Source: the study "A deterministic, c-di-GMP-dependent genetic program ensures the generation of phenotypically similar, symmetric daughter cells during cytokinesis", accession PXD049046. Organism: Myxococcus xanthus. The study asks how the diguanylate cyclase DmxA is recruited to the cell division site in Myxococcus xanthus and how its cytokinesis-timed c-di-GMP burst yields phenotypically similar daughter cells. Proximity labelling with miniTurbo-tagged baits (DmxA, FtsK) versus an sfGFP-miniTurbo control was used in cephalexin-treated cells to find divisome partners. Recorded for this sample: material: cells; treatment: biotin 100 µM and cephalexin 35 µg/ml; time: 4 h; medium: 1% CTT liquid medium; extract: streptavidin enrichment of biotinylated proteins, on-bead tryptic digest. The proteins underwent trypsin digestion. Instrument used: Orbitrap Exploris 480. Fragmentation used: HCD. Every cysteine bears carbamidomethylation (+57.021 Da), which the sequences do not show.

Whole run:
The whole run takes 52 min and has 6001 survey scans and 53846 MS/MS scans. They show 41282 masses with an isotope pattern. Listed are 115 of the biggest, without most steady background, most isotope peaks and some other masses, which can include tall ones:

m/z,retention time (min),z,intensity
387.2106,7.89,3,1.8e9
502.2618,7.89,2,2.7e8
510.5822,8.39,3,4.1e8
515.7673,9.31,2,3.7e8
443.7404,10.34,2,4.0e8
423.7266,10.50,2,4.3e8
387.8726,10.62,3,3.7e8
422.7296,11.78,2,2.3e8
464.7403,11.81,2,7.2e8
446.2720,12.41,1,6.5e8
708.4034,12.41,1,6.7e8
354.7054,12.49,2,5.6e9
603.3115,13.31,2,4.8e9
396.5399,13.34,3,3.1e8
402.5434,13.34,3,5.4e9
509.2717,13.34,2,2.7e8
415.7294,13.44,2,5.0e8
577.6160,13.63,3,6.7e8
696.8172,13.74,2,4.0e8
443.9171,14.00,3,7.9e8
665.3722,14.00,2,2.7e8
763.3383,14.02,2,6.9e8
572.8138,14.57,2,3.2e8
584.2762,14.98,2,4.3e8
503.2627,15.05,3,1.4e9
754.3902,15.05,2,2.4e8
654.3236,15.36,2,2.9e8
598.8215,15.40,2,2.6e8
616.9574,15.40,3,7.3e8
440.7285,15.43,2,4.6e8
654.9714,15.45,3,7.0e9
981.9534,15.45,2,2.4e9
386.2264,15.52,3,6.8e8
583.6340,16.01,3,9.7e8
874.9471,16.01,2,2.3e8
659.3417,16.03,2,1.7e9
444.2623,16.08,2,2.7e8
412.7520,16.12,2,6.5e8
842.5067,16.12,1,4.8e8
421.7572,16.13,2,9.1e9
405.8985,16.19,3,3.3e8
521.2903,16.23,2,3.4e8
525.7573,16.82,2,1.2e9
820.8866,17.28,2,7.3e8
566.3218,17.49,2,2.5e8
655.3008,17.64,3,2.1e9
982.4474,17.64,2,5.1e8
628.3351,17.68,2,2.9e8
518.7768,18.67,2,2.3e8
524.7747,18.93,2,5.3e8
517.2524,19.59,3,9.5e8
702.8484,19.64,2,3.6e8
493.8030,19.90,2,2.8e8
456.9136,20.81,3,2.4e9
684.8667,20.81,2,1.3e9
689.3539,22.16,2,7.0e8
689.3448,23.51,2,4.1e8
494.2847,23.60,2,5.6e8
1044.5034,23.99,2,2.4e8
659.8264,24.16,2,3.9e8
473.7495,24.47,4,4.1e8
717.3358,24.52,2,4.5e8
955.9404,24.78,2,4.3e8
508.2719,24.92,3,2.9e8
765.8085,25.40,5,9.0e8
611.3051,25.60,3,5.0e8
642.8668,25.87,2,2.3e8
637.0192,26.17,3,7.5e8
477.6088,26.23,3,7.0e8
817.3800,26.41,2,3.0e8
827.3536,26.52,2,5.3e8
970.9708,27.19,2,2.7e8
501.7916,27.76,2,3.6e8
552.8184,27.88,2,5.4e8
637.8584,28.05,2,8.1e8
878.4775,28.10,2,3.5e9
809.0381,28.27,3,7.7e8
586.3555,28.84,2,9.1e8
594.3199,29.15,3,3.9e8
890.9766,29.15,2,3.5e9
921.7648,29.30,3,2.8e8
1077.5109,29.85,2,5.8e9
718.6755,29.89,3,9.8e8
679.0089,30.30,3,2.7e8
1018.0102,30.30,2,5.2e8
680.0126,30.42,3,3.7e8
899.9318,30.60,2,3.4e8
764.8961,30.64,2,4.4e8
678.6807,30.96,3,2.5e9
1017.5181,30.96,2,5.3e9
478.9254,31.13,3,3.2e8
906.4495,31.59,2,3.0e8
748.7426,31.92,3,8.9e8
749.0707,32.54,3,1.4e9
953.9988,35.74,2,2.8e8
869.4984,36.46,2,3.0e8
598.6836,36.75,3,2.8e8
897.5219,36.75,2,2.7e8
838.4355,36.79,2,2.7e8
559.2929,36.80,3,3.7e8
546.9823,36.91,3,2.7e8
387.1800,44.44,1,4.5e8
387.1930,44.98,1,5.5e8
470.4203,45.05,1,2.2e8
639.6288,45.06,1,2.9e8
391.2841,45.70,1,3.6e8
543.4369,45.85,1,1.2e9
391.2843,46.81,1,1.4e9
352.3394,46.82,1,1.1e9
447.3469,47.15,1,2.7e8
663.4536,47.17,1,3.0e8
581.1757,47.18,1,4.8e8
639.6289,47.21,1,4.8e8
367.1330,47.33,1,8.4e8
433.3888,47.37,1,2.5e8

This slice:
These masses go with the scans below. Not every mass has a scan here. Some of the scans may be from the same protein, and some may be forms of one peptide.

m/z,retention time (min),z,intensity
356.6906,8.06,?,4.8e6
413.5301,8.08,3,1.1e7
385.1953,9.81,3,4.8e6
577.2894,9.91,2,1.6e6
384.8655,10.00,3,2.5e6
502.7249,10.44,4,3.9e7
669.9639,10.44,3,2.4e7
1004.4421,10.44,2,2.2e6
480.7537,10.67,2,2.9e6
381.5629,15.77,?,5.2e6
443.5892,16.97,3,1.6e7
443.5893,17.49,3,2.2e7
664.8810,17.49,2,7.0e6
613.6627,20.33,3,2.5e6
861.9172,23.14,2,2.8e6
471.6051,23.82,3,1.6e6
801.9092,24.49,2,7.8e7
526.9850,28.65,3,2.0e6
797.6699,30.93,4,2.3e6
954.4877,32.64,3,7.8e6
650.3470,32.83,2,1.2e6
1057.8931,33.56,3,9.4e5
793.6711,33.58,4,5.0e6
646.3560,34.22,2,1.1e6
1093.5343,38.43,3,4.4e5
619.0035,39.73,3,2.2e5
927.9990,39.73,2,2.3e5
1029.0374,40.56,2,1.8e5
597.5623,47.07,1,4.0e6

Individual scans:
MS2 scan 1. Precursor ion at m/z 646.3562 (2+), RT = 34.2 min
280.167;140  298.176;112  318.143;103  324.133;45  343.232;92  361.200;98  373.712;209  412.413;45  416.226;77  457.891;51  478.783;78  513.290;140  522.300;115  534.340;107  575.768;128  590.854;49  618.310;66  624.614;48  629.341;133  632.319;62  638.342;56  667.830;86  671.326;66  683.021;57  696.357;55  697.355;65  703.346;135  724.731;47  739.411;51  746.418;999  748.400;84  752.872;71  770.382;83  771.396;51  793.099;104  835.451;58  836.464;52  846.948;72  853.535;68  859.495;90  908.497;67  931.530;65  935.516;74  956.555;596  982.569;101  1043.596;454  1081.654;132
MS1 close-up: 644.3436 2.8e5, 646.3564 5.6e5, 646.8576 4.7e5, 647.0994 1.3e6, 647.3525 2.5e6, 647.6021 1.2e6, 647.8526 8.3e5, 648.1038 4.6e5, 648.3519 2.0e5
Assignments:
ion	m/z
SPL-H2O internal	280.17
SPL internal	298.18
b3-H2O	318.14
y6++	373.71
y8++	478.78
y9-H2O++	513.29
y9++	522.30
y4	534.34
y6	746.42
y7	859.50
y8	956.56
y9	1043.60
Proposed peptide: FTSPLPDVLFR
Match confidence: near certain, 99%
Competing matches: nothing close
Probably mixed in: AHDYALVHQDIAAVVEASRPVPVK (4+, m/z 647.10): b3 324.13, y3 343.23, b7 770.38, y9 982.57

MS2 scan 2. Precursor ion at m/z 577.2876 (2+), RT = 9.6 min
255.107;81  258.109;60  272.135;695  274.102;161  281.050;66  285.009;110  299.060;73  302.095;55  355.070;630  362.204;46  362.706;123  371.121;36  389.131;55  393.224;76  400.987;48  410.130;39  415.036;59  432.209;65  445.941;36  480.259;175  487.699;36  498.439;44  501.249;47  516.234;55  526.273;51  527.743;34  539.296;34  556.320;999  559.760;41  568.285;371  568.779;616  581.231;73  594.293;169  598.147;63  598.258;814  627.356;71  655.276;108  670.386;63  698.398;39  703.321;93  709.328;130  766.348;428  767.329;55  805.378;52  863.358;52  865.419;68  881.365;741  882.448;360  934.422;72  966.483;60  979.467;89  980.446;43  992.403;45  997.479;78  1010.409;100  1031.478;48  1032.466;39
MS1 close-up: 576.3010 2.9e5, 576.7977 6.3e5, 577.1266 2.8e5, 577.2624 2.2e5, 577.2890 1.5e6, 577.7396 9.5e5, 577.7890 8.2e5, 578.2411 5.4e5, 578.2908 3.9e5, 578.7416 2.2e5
Assignments:
ion	m/z
b2-NH3	255.11
b2	272.14
y5-NH3	539.30
y5	556.32
precursor-H2O++	568.29
precursor-NH3++	568.78
b5-NH3	581.23
PNN(+0.98)GPL internal	594.29
b5	598.26
b6	655.28
b8	865.42
y8	882.45
b9	979.47
y9-NH3	980.45
y9	997.48
Proposed peptide: RDPNN(+0.98)GPLNR
Match confidence: near certain, 98%
Competing matches: nothing close

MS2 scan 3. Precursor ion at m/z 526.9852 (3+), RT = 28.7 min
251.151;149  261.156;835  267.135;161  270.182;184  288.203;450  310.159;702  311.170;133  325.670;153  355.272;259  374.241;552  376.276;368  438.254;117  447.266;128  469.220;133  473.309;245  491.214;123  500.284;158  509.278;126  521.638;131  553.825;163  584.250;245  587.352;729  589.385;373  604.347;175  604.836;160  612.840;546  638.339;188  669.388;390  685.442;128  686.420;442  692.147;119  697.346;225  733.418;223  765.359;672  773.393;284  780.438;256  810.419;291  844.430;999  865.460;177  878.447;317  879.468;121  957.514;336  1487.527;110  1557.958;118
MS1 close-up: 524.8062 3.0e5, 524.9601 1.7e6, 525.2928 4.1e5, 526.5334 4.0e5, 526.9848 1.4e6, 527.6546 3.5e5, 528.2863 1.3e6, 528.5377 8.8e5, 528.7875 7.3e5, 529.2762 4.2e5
Assignments:
ion	m/z
y3	261.16
b5++	270.18
b3	355.27
y4	374.24
b6++	447.27
y5	473.31
b8++	553.83
y6	587.35
y10++	612.84
y11++	669.39
y7	686.42
Proposed peptide: LKLPSK(+226.08)VNVLGGK
Match confidence: very likely, 85%
Competing matches: nothing close

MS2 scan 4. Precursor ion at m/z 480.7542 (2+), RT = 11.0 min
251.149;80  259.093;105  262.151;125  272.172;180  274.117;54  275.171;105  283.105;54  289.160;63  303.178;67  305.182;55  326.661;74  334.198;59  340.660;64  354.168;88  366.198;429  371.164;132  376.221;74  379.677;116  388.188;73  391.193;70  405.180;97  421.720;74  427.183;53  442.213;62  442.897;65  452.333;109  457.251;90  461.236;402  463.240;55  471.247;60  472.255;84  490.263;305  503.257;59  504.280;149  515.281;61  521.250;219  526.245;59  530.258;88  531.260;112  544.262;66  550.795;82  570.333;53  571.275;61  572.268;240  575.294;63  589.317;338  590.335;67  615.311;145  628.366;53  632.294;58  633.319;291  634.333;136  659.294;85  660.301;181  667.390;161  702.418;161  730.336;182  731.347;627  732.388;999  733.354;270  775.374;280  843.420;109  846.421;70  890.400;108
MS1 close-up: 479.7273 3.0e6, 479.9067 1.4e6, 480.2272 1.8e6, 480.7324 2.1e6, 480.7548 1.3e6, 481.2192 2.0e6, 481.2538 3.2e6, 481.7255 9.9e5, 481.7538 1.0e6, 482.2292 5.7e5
Assignments:
ion	m/z
b2	259.09
y3	305.18
b3-H2O	354.17
y4	376.22
b4	471.25
y5-H2O	472.26
y5	490.26
y7	702.42
Proposed peptide: EELVNAASK
Match confidence: very likely, 90%
Competing matches: nothing close
Probably mixed in: TQVELESR (2+, m/z 481.25): y2 262.15, y3 391.19, y4 504.28, y5 633.32, y6 732.39

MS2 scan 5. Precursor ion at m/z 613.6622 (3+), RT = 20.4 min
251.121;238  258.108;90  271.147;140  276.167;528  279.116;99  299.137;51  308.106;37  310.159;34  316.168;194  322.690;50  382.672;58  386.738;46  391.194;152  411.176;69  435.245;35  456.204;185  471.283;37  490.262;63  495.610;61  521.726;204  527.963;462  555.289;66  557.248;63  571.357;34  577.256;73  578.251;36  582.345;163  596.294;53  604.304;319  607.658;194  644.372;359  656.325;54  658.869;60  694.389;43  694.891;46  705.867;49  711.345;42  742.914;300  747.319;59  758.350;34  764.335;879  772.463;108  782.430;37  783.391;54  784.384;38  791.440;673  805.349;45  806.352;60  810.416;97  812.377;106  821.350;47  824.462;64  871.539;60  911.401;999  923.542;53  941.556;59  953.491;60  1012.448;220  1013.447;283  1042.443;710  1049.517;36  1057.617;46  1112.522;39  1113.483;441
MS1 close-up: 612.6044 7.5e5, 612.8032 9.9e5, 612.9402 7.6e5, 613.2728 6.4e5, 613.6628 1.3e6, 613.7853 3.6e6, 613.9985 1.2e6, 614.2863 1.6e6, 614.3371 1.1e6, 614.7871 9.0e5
Assignments:
ion	m/z
b2	258.11
y2	276.17
y6++	322.69
y7++	386.74
y14+++	495.61
y15+++	527.96
precursor-H2O+++	607.66
y6	644.37
y12++	658.87
y13++	694.39
y13++ isotope	694.89
y14++	742.91
y7	772.46
y15-H2O++	782.43
y15++	791.44
y8	871.54
y9	1057.62
Proposed peptide: QEPPASTAWVKPTGLTR
Match confidence: near certain, 99%
Competing matches: nothing close
Probably mixed in: IAMFCNVDTR (2+, m/z 613.78): b3 316.17, y3 391.19, y4 490.26, y5 604.30, y6 764.34, y7 911.40, y8 1042.44, y9 1113.48

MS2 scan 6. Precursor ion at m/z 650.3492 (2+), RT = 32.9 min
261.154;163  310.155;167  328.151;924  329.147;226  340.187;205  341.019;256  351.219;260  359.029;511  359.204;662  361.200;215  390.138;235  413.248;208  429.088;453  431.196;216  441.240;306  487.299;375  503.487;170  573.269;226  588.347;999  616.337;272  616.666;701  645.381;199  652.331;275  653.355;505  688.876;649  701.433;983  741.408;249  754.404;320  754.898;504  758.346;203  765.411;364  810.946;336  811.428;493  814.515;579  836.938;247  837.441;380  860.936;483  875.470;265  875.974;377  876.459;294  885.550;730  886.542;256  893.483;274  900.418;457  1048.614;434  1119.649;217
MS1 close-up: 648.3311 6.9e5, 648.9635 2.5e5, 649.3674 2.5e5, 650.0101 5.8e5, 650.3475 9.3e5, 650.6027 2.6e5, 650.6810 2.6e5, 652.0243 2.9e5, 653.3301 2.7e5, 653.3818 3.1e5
Assignments: -
Proposed peptide: no peptide assigned
A peptide near this m/z would explain some peaks: TPEIMADAAYAILTKPSR (3+, m/z 650.01): b3 328.15, y3 359.20, y4 487.30, y5 588.35, y6 701.43, y7 814.52, y8 885.55, b9 900.42, y9 1048.61, y10 1119.65

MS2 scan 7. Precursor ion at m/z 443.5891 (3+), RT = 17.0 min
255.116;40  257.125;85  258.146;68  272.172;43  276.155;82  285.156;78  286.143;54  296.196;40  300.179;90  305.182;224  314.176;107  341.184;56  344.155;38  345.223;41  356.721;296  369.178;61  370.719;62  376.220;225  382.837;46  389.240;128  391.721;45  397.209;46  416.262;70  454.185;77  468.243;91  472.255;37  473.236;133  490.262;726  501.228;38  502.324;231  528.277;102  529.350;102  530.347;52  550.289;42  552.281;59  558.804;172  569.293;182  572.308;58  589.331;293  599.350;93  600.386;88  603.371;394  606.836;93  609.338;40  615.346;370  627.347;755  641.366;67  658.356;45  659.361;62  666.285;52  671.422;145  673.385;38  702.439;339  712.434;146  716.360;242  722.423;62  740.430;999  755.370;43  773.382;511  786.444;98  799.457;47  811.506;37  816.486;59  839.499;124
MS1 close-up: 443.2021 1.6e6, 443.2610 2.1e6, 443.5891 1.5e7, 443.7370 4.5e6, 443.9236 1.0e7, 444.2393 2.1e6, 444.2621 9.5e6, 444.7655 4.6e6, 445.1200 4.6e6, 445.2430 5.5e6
Against scan 4, this peptide measures about 368.25 Da heavier. Recurring here: that scan's y3, y4 and y5. Moved by the same mass: that scan's b2 to 627.35 (b5 here), b4 to 839.50 (b7 here).
Assignments:
ion	m/z
NAA internal	257.13
y3	305.18
b5++	314.18
NAAS internal	344.16
b6++	370.72
y4	376.22
y5-H2O	472.26
y5-NH3	473.24
y5	490.26
LREE internal	528.28
y10-NH3++	550.29
y10++	558.80
y6-NH3	572.31
y6	589.33
a5	599.35
y11-NH3++	606.84
b5-H2O	609.34
y11++	615.35
b5	627.35
a6	712.43
b6-H2O	722.42
b6	740.43
a7	811.51
b7	839.50
Proposed peptide: VLREELVNAASK
Match confidence: near certain, 99%
Competing matches: nothing close
Probably mixed in: ANVTLLEK (2+, m/z 444.26): y2 276.16, b3 285.16, y3 389.24, y4 502.32, y5 603.37, y6 702.44, y7 816.49

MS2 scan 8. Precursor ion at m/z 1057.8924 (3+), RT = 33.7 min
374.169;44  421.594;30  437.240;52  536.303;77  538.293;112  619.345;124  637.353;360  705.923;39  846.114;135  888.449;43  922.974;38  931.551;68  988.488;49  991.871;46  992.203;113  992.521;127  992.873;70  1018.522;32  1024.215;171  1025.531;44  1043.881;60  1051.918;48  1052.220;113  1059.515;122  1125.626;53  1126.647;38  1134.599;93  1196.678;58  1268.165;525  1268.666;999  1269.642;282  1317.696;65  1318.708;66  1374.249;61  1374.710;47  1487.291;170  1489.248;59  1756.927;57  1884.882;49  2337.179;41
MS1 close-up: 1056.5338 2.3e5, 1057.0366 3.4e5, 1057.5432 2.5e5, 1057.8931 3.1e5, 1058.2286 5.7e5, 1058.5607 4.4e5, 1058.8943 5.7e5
Assignments:
ion	m/z
PPEL internal	437.24
b5	538.29
b6-H2O	619.35
b6	637.35
b9-NH3	888.45
y9	931.55
b19++	988.49
y30+++	1024.22
precursor-NH3+++	1052.22
y11	1125.63
y12	1196.68
y25++	1268.17
y25++ isotope	1268.67
y26++	1317.70
y27++	1374.25
y29++	1487.29
y18	1756.93
Proposed peptide: TPPELVPGNPLHYASGMTLAGHTSGLLITAR
Match confidence: very likely, 90%
Competing matches: nothing close

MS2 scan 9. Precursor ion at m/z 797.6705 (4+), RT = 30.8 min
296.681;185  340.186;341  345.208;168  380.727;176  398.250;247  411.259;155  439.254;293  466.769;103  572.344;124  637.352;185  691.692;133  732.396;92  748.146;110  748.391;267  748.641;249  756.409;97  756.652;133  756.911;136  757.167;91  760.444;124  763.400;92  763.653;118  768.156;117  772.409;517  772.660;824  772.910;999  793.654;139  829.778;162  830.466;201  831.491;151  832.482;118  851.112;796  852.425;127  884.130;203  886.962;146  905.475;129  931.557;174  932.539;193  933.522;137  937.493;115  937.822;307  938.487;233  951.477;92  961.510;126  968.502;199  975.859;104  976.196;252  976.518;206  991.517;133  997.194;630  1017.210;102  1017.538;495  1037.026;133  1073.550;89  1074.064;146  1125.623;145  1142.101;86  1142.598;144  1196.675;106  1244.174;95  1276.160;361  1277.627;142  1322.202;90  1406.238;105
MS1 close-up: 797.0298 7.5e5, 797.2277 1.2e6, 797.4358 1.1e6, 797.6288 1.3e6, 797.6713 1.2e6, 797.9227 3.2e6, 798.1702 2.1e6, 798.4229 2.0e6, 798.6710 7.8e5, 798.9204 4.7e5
Against scan 8, this peptide measures about 16.00 Da heavier. Shared peaks include scan 8's b6, y9, y11 and y12. Shifted by that mass, divided by the ion's charge: scan 8's y25++ to 1276.16.
Assignments:
ion	m/z
PEL internal	340.19
PELV internal	439.25
b6	637.35
y20+++	691.69
y29++++	748.15
y29++++ isotope	748.39
y29++++ 2nd isotope	748.64
y30++++	772.41
y30++++ isotope	772.66
y30++++ 2nd isotope	772.91
y25+++	851.11
y26+++	884.13
y18++	886.96
b9	905.48
y9	931.56
y19++	968.50
y29+++	997.19
y20++	1037.03
y11	1125.62
y22++	1142.10
y22++ isotope	1142.60
y12	1196.68
y25++	1276.16
Proposed peptide: TPPELVPGNPLHYASGM(+15.99)TLAGHTSGLLITAR
Match confidence: very likely, 90%
Competing matches: nothing close

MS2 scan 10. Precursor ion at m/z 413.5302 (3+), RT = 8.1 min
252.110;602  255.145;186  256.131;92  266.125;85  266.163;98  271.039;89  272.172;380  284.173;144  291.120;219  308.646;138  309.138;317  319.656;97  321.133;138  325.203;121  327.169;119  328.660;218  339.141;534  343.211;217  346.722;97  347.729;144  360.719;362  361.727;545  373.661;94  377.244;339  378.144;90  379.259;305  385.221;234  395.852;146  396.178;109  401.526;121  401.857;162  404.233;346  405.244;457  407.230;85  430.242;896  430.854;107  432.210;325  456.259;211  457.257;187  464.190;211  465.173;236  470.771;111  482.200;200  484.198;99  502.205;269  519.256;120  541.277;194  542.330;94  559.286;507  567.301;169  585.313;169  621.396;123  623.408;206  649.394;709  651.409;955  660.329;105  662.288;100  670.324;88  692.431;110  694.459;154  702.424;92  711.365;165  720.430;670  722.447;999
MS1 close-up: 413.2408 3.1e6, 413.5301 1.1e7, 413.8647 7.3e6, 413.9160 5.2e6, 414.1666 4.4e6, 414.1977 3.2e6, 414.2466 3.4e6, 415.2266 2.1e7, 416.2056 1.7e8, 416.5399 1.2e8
Assignments:
ion	m/z
y2-NH3	255.15
SAP internal	256.13
b2	266.13
y2	272.17
y3	343.21
b3-NH3	378.14
y4	430.24
b4-H2O	464.19
b4-NH3	465.17
b4	482.20
y5-H2O	541.28
y5	559.29
y6	660.33
b6-H2O	662.29
Proposed peptide: QHESPTESAPR
Match confidence: near certain, 99%
Competing matches: nothing close

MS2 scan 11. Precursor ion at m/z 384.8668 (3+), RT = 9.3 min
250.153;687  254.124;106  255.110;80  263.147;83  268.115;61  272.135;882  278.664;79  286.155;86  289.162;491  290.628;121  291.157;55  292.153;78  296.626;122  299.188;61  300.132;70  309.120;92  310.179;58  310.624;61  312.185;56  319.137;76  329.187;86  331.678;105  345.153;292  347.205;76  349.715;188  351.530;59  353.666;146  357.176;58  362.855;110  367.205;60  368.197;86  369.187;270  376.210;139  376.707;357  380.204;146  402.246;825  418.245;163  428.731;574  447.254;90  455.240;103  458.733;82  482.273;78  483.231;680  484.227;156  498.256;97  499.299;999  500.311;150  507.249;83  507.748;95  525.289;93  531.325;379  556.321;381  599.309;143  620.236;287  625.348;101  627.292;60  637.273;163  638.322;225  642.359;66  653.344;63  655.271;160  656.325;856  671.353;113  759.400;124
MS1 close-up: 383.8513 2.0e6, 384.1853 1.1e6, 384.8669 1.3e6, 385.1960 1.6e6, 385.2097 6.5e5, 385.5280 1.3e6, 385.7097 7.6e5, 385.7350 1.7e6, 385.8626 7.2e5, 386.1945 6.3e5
Assignments:
ion	m/z
y4++	250.15
b2-H2O	254.12
b2-NH3	255.11
b2	272.14
y5++	278.66
y2	289.16
b5-NH3++	290.63
b6-NH3++	319.14
b3	369.19
y3	402.25
a4	455.24
y4-NH3	482.27
b4	483.23
y4	499.30
y5	556.32
b6-NH3	637.27
y6-NH3	653.34
Proposed peptide: RDPNNGPLNR
Match confidence: near certain, 99%
Competing matches: nothing close

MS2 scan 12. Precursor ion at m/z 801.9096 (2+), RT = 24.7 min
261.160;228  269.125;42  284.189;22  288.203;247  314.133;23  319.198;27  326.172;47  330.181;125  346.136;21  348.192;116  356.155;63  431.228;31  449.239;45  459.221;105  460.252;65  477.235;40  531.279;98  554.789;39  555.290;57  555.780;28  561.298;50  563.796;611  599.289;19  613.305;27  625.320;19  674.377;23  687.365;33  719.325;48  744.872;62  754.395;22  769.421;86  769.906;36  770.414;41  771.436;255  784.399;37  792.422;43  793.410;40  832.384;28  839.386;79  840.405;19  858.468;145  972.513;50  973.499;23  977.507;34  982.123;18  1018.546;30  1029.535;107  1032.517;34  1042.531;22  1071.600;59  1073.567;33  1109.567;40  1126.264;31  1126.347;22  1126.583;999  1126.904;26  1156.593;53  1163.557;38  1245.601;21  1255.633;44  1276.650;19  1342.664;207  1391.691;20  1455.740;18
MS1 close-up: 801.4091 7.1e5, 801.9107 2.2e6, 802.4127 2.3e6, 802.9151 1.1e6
Assignments:
ion	m/z
b2	261.16
PGN internal	269.13
y2	288.20
SEP internal	314.13
b3-H2O	330.18
b3	348.19
PGNS internal	356.16
a4	449.24
b4-H2O	459.22
y4	460.25
b4	477.24
y11-H2O++	554.79
y11-NH3++	555.29
y5	561.30
y11++	563.80
b6-H2O	613.31
y6	674.38
y7	771.44
b8	832.38
y8	858.47
y9	972.51
y10	1029.54
b10	1042.53
y11-NH3	1109.57
y11	1126.58
y12	1255.63
y13	1342.66
y14	1455.74
Proposed peptide: FLSEPGNSPLTGDLR
Match confidence: near certain, 99%
Competing matches: nothing close

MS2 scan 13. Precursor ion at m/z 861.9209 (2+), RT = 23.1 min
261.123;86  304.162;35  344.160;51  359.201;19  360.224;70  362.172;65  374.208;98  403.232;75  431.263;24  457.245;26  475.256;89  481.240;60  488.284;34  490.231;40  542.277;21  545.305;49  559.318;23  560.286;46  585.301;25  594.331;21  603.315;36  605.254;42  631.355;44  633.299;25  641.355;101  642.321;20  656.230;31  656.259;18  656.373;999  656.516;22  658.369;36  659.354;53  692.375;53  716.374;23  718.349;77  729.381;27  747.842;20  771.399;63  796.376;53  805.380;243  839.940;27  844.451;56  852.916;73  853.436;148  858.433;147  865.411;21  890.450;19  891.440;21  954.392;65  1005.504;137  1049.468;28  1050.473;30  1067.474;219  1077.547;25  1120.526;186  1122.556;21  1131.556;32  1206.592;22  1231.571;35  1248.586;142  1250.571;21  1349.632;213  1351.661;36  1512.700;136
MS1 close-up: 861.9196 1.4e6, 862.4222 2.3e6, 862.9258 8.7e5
Assignments:
ion	m/z
PY internal	261.12
y2	304.16
PYT-H2O internal	344.16
PYT internal	362.17
b3	374.21
y3	403.23
b4-H2O	457.25
b4	475.26
PYTQ internal	490.23
y5	559.32
b5-H2O	585.30
b5	603.32
PYTQD internal	605.25
y6	656.37
b6	718.35
y13-H2O++	747.84
y7	771.40
y14-H2O++	796.38
y14++	805.38
precursor-H2O++	852.92
y8	858.43
b7	865.41
y9	1005.50
b9-H2O	1049.47
b9-H2O isotope	1050.47
b9	1067.47
y10	1120.53
y11-NH3	1231.57
y11	1248.59
y12	1349.63
y13	1512.70
Proposed peptide: LPYTQDFSDPGVVER
Match confidence: near certain, 99%
Competing matches: nothing close

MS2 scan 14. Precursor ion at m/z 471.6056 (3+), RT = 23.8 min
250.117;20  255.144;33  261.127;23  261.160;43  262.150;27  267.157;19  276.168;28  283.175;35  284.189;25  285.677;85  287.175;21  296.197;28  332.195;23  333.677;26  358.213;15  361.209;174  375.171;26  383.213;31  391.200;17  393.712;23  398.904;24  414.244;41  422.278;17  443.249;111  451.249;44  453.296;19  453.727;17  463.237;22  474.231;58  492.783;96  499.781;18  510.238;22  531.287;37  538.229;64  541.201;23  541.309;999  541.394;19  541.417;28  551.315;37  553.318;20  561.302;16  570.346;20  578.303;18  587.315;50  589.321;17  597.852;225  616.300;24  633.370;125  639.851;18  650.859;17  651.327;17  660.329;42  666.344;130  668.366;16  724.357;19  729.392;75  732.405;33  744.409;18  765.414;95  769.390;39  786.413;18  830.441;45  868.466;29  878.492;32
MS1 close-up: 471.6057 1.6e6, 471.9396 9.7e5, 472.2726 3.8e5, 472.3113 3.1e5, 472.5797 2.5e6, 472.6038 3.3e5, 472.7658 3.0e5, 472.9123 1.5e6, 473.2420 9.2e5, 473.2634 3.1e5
Assignments:
ion	m/z
y5++	285.68
PVV internal	296.20
b3	332.20
y10+++	361.21
y7++	393.71
y11+++	398.90
y4	414.24
y8++	443.25
y9++	492.78
y10++	541.31
y5-NH3	553.32
y5	570.35
y11++	597.85
y12++	633.37
y7-NH3	769.39
y8-NH3	868.47
Proposed peptide: FALPVVTDRPAAR
Match confidence: near certain, 99%
Competing matches: nothing close

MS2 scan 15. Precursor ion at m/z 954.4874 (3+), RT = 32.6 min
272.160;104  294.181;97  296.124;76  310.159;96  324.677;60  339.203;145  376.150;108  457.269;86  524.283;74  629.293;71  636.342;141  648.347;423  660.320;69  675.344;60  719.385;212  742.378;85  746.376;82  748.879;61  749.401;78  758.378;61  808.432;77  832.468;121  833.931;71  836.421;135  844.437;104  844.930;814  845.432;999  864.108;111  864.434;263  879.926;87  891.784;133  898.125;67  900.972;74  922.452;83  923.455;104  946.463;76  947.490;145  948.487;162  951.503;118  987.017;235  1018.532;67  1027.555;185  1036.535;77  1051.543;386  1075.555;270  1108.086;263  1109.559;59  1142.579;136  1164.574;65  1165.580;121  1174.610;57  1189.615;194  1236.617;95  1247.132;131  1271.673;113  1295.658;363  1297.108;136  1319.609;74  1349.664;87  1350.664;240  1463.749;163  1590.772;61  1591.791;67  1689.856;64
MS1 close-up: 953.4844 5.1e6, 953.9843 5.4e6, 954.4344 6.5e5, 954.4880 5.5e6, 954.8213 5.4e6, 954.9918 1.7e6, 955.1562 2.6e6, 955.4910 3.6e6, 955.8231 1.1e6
Assignments:
ion	m/z
b3	272.16
y6++	324.68
PDY internal	376.15
b6-H2O	629.29
y13++	636.34
y6	648.35
y7	719.39
b7-H2O	742.38
y8	832.47
b15++	844.44
y24+++	864.11
y17++	900.97
b17++	922.45
y9	947.49
precursor-H2O+++	948.49
y18++	951.50
y19++	987.02
y10	1018.53
y20++	1051.54
y11	1075.56
y21++	1108.09
y12	1174.61
y22++	1189.62
y23++	1247.13
y13	1271.67
y24++	1295.66
b14	1590.77
Proposed peptide: LGTPDYLEATRPEFPVGADLAPTGFAR
Match confidence: near certain, 99%
Competing matches: nothing close

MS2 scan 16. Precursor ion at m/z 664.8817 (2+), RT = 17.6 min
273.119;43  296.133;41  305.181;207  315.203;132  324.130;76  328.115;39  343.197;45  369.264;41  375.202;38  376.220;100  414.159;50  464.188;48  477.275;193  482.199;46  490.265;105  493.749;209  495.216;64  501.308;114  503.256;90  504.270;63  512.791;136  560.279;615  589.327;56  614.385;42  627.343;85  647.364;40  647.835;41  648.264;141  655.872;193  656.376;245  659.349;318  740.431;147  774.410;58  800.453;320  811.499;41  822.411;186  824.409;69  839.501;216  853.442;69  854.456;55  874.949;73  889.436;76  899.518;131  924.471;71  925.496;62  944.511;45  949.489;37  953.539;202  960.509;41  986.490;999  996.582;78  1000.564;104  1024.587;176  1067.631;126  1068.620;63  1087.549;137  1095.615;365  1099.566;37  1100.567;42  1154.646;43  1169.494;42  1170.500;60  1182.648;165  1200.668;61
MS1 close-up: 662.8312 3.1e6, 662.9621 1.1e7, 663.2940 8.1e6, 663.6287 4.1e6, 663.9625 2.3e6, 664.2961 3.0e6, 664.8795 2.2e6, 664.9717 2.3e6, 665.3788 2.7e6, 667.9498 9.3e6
Same neutral mass as scan 7, in a different charge state. Recurring here: that scan's b5, b6, b7, y3, y4, y5 and y6.
Assignments:
ion	m/z
y3	305.18
y7-NH3++	343.20
b3	369.26
y4	376.22
b8++	477.28
y5	490.27
b9++	512.79
y6	589.33
b5	627.34
precursor-H2O++	655.87
precursor-NH3++	656.38
b6	740.43
a7	811.50
b7	839.50
b8	953.54
y9	960.51
a9	996.58
b9	1024.59
b10	1095.62
y10-NH3	1099.57
y10-NH3 isotope	1100.57
a11	1154.65
b11	1182.65
Proposed peptide: VLREELVNAASK
Match confidence: near certain, 99%
Competing matches: nothing close

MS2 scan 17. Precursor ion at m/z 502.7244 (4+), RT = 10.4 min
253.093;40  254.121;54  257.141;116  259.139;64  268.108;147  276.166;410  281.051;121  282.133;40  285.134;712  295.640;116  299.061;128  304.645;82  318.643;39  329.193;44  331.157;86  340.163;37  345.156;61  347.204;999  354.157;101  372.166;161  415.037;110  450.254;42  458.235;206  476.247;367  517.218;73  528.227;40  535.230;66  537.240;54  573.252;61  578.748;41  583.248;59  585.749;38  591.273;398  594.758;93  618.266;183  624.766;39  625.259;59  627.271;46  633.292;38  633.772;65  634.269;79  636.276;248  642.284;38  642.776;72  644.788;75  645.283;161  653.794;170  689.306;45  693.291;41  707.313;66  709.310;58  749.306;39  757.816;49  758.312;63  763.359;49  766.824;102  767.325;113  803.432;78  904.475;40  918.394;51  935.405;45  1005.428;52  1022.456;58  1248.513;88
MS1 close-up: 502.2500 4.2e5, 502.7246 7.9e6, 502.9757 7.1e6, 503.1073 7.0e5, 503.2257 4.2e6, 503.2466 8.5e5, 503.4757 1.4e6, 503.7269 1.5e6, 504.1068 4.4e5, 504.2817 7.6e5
Assignments:
ion	m/z
HD internal	253.09
a2	257.14
y2-NH3	259.14
y2	276.17
b2	285.13
b5++	318.64
y3-H2O	329.19
b6-H2O++	345.16
y3	347.20
b6++	354.16
b3	372.17
y4-H2O	458.24
y4	476.25
b4-H2O	517.22
y9-NH3++	528.23
b4	535.23
b9++	537.24
y10-NH3++	578.75
b10-H2O++	585.75
y5	591.27
b10++	594.76
b5-H2O	618.27
b5	636.28
y11-H2O++	642.28
y11-NH3++	642.78
b11++	645.28
b6-H2O	689.31
b6	707.31
b12++	709.31
b13-H2O++	757.82
b13-NH3++	758.31
b13++	766.82
b13++ isotope	767.33
y8	935.41
Proposed peptide: FHSYTAQTHDTQDEATR
Match confidence: near certain, 99%
Competing matches: nothing close

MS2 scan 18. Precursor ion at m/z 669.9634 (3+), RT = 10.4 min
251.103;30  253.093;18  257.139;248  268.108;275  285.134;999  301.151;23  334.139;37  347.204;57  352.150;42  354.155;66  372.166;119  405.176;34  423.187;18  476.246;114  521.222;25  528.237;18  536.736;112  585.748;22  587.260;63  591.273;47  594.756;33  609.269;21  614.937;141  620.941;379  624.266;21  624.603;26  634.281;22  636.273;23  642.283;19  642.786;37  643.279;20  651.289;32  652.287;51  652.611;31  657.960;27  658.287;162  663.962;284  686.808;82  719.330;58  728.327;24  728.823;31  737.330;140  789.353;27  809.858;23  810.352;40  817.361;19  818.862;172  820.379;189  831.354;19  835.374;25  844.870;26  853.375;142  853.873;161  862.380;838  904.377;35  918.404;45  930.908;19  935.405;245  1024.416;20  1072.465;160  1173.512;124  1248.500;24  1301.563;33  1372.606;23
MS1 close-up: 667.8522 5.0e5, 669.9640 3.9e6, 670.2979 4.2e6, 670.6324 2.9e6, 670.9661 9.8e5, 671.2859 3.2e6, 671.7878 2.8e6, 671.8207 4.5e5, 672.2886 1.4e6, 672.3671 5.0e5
Same neutral mass as scan 17, in a different charge state and at about the same time. Recurring here: that scan's b2, b3, b5, b10++, y3, y4, y5 and y8.
Assignments:
ion	m/z
SY internal	251.10
HD internal	253.09
a2	257.14
b2	285.13
TAQ internal	301.15
SYT-H2O internal	334.14
y3	347.20
SYT internal	352.15
b3	372.17
SYTA internal	423.19
y4	476.25
b9-H2O++	528.24
y9++	536.74
b10-H2O++	585.75
y10++	587.26
y5	591.27
b10++	594.76
y16+++	620.94
b5	636.27
y11-H2O++	642.28
y11++	651.29
precursor-H2O+++	663.96
y12++	686.81
y6	719.33
y13-H2O++	728.33
y13-NH3++	728.82
y13++	737.33
y14-H2O++	809.86
y14-NH3++	810.35
b7-H2O	817.36
y14++	818.86
y7	820.38
b7	835.37
y15-H2O++	853.38
y15-NH3++	853.87
y15++	862.38
b8-H2O	918.40
y16++	930.91
y8	935.41
y9	1072.47
y10	1173.51
y11	1301.56
y12	1372.61
Proposed peptide: FHSYTAQTHDTQDEATR
Match confidence: near certain, 99%
Competing matches: nothing close

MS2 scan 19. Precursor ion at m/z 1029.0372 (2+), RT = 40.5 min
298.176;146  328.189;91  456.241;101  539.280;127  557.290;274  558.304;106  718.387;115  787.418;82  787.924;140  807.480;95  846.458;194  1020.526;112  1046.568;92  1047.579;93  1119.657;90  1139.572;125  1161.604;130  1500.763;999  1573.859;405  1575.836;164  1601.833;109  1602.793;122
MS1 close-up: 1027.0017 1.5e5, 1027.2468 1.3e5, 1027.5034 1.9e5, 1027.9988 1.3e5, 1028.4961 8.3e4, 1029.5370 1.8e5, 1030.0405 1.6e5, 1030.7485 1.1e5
Assignments:
ion	m/z
b3	328.19
b4	456.24
b5-H2O	539.28
b5	557.29
y6	718.39
y8	846.46
precursor-NH3++	1020.53
y10	1046.57
y10 isotope	1047.58
y11	1161.60
y14	1500.76
y15	1601.83
Proposed peptide: LDVQTPIEDTVGAMAELVR
Match confidence: very likely, 90%
Competing matches: nothing close

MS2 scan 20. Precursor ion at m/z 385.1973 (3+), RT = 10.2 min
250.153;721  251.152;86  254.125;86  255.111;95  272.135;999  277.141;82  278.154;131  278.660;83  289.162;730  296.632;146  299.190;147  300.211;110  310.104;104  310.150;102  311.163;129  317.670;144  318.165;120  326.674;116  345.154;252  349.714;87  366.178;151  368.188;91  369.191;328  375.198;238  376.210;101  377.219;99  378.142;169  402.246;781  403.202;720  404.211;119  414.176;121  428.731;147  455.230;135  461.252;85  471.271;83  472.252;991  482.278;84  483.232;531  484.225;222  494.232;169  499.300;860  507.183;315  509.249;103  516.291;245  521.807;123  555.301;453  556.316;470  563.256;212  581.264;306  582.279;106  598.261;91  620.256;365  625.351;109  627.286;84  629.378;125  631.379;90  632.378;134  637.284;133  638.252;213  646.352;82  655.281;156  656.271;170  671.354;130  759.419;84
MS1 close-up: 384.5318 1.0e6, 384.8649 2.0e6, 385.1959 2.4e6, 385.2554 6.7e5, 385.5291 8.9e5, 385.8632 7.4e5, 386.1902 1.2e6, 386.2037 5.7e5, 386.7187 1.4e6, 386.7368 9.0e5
The same neutral mass as scan 2, at another charge. The peaks in common include that scan's b2, b5, b6 and y5.
Assignments:
ion	m/z
y4++	250.15
b2-H2O	254.13
b2-NH3	255.11
b2	272.14
y2	289.16
b3	369.19
y3	402.25
y4-NH3	482.28
b4	483.23
y4	499.30
y5	556.32
b5	598.26
a6	627.29
b6-NH3	638.25
b6	655.28
y6	671.35
Proposed peptide: RDPNN(+0.98)GPLNR
Match confidence: very likely, 90%
Competing matches: nothing close

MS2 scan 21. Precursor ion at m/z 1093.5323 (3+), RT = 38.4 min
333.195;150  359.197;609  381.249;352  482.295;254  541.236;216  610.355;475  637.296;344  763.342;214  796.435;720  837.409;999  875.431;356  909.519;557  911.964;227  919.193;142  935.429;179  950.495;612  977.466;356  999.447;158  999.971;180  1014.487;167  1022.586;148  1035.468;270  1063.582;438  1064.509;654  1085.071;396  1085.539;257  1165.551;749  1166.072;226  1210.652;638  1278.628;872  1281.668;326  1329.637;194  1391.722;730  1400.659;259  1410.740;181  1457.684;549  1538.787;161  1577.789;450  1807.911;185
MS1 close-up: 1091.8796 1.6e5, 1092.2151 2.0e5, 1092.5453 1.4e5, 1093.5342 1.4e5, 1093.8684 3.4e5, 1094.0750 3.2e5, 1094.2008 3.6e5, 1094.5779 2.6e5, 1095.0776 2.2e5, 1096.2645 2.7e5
Assignments:
ion	m/z
y3	359.20
y5	637.30
b7	763.34
y7	837.41
b18++	935.43
y8	950.50
b19++	999.45
y9	1063.58
y10	1210.65
y11	1281.67
b13	1329.64
y12-H2O	1391.72
b14	1400.66
b15	1457.68
y13	1538.79
Proposed peptide: IEGNPDHPVNQGAAGPWEQAFLLSLYDPSR
Match confidence: very likely, 90%
Competing matches: nothing close

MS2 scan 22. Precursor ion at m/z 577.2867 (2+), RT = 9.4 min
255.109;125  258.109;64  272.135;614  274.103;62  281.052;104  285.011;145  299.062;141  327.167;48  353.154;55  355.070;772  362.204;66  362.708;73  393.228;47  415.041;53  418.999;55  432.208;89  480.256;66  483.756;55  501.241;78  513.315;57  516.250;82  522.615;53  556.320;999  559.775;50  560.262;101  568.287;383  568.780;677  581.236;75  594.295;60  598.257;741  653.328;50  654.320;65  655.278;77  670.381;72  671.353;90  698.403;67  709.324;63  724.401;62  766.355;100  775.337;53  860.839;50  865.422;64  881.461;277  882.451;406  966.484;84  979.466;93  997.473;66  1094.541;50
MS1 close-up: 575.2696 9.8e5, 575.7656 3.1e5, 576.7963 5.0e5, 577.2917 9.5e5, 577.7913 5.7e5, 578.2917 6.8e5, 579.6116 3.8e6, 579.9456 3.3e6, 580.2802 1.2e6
The same precursor as scan 2 and at about the same time. Shared peaks include scan 2's b2, b5, b6, b8, b9, y5, y8 and y9.
Assignments:
ion	m/z
b2-NH3	255.11
b2	272.14
y5	556.32
precursor-H2O++	568.29
precursor-NH3++	568.78
b5-NH3	581.24
b5	598.26
y6-NH3	654.32
b6	655.28
y6	671.35
b8	865.42
y8	882.45
b9	979.47
y9	997.47
Proposed peptide: RDPNN(+0.98)GPLNR
Match confidence: near certain, 99%
Competing matches: nothing close

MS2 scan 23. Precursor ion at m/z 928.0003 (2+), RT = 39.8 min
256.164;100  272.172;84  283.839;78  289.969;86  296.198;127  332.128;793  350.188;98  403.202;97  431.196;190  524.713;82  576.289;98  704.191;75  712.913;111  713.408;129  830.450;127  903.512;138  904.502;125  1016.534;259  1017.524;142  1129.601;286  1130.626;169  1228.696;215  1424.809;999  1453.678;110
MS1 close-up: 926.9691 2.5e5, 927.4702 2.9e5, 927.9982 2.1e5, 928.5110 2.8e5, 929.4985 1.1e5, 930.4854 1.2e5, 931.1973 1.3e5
Assignments:
ion	m/z
y2	272.17
VPV internal	296.20
b3	332.13
a4	403.20
b4	431.20
y12++	712.91
y7	830.45
y8	1016.53
y9	1129.60
y10	1228.70
y12	1424.81
Proposed peptide: MAEVPVVLWTNFPVPR
Match confidence: very likely, 90%
Competing matches: nothing close

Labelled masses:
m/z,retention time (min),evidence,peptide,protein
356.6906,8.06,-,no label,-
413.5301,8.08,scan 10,QHESPTESAPR,Farnesoic acid O-methyl transferase domain-containing protein (Q1D019)
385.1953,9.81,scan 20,RDPNN(+0.98)GPLNR,"Molybdopterin oxidoreductase, iron-sulfur binding subunit (Q1CZF9)"
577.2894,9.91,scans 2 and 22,RDPNN(+0.98)GPLNR,"Molybdopterin oxidoreductase, iron-sulfur binding subunit (Q1CZF9)"
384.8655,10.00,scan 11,RDPNNGPLNR,"Molybdopterin oxidoreductase, iron-sulfur binding subunit (Q1CZF9)"
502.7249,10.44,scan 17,FHSYTAQTHDTQDEATR,"Molybdopterin oxidoreductase, iron-sulfur binding subunit (Q1CZF9)"
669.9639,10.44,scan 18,FHSYTAQTHDTQDEATR,"Molybdopterin oxidoreductase, iron-sulfur binding subunit (Q1CZF9)"
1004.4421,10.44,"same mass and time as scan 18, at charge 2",FHSYTAQTHDTQDEATR,"Molybdopterin oxidoreductase, iron-sulfur binding subunit (Q1CZF9)"
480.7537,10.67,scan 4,EELVNAASK,"Molybdopterin oxidoreductase, iron-sulfur binding subunit (Q1CZF9)"
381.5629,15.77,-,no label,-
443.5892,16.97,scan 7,VLREELVNAASK,"Molybdopterin oxidoreductase, iron-sulfur binding subunit (Q1CZF9)"
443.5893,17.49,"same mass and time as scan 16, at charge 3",VLREELVNAASK,"Molybdopterin oxidoreductase, iron-sulfur binding subunit (Q1CZF9)"
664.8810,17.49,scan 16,VLREELVNAASK,"Molybdopterin oxidoreductase, iron-sulfur binding subunit (Q1CZF9)"
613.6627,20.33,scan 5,QEPPASTAWVKPTGLTR,Farnesoic acid O-methyl transferase domain-containing protein (Q1D019)
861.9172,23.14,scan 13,LPYTQDFSDPGVVER,Farnesoic acid O-methyl transferase domain-containing protein (Q1D019)
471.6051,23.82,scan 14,FALPVVTDRPAAR,"Molybdopterin oxidoreductase, iron-sulfur binding subunit (Q1CZF9)"
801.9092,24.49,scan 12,FLSEPGNSPLTGDLR,"Molybdopterin oxidoreductase, iron-sulfur binding subunit (Q1CZF9)"
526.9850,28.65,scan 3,LKLPSK(+226.08)VNVLGGK,NAD-dependent epimerase (A0AAE6KR44)
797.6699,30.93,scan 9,TPPELVPGNPLHYASGM(+15.99)TLAGHTSGLLITAR,"Molybdopterin oxidoreductase, iron-sulfur binding subunit (Q1CZF9)"
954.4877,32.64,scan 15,LGTPDYLEATRPEFPVGADLAPTGFAR,"Molybdopterin oxidoreductase, iron-sulfur binding subunit (Q1CZF9)"
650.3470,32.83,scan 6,no label,-
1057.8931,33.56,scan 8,TPPELVPGNPLHYASGMTLAGHTSGLLITAR,"Molybdopterin oxidoreductase, iron-sulfur binding subunit (Q1CZF9)"
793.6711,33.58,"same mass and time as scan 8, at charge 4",TPPELVPGNPLHYASGMTLAGHTSGLLITAR,"Molybdopterin oxidoreductase, iron-sulfur binding subunit (Q1CZF9)"
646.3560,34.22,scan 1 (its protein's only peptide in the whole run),FTSPLPDVLFR,PilZ domain-containing protein (A0AAE6KSW0) (rests on one peptide)
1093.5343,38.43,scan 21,IEGNPDHPVNQGAAGPWEQAFLLSLYDPSR,"Molybdopterin oxidoreductase, iron-sulfur binding subunit (Q1CZF9)"
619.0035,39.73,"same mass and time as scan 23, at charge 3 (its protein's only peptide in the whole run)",MAEVPVVLWTNFPVPR,LTA synthase family protein (A0A7Y4ICM8) (rests on one peptide)
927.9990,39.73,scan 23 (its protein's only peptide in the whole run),MAEVPVVLWTNFPVPR,LTA synthase family protein (A0A7Y4ICM8) (rests on one peptide)
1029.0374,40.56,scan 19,LDVQTPIEDTVGAMAELVR,"Oxidoreductase, aldo/keto reductase family (Q1DFJ0)"
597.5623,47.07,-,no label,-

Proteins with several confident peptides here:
- Scans 2, 4, 7, 8, 9, 11, 12, 14, 15, 16, 17, 18, 20, 21 and 22: 9 peptides of Molybdopterin oxidoreductase, iron-sulfur binding subunit (MXAN_6079, Q1CZF9). These scans cover residues 17-29, 63-89, 123-153, 160-189, 204-215, 227-241, 253-269 and 314-323 of its 1064 residues.
- Scans 5, 10 and 13: 3 peptides of Farnesoic acid O-methyl transferase domain-containing protein (MXAN_5867, Q1D019). These scans cover residues 11-38 and 71-85 of its 478 residues.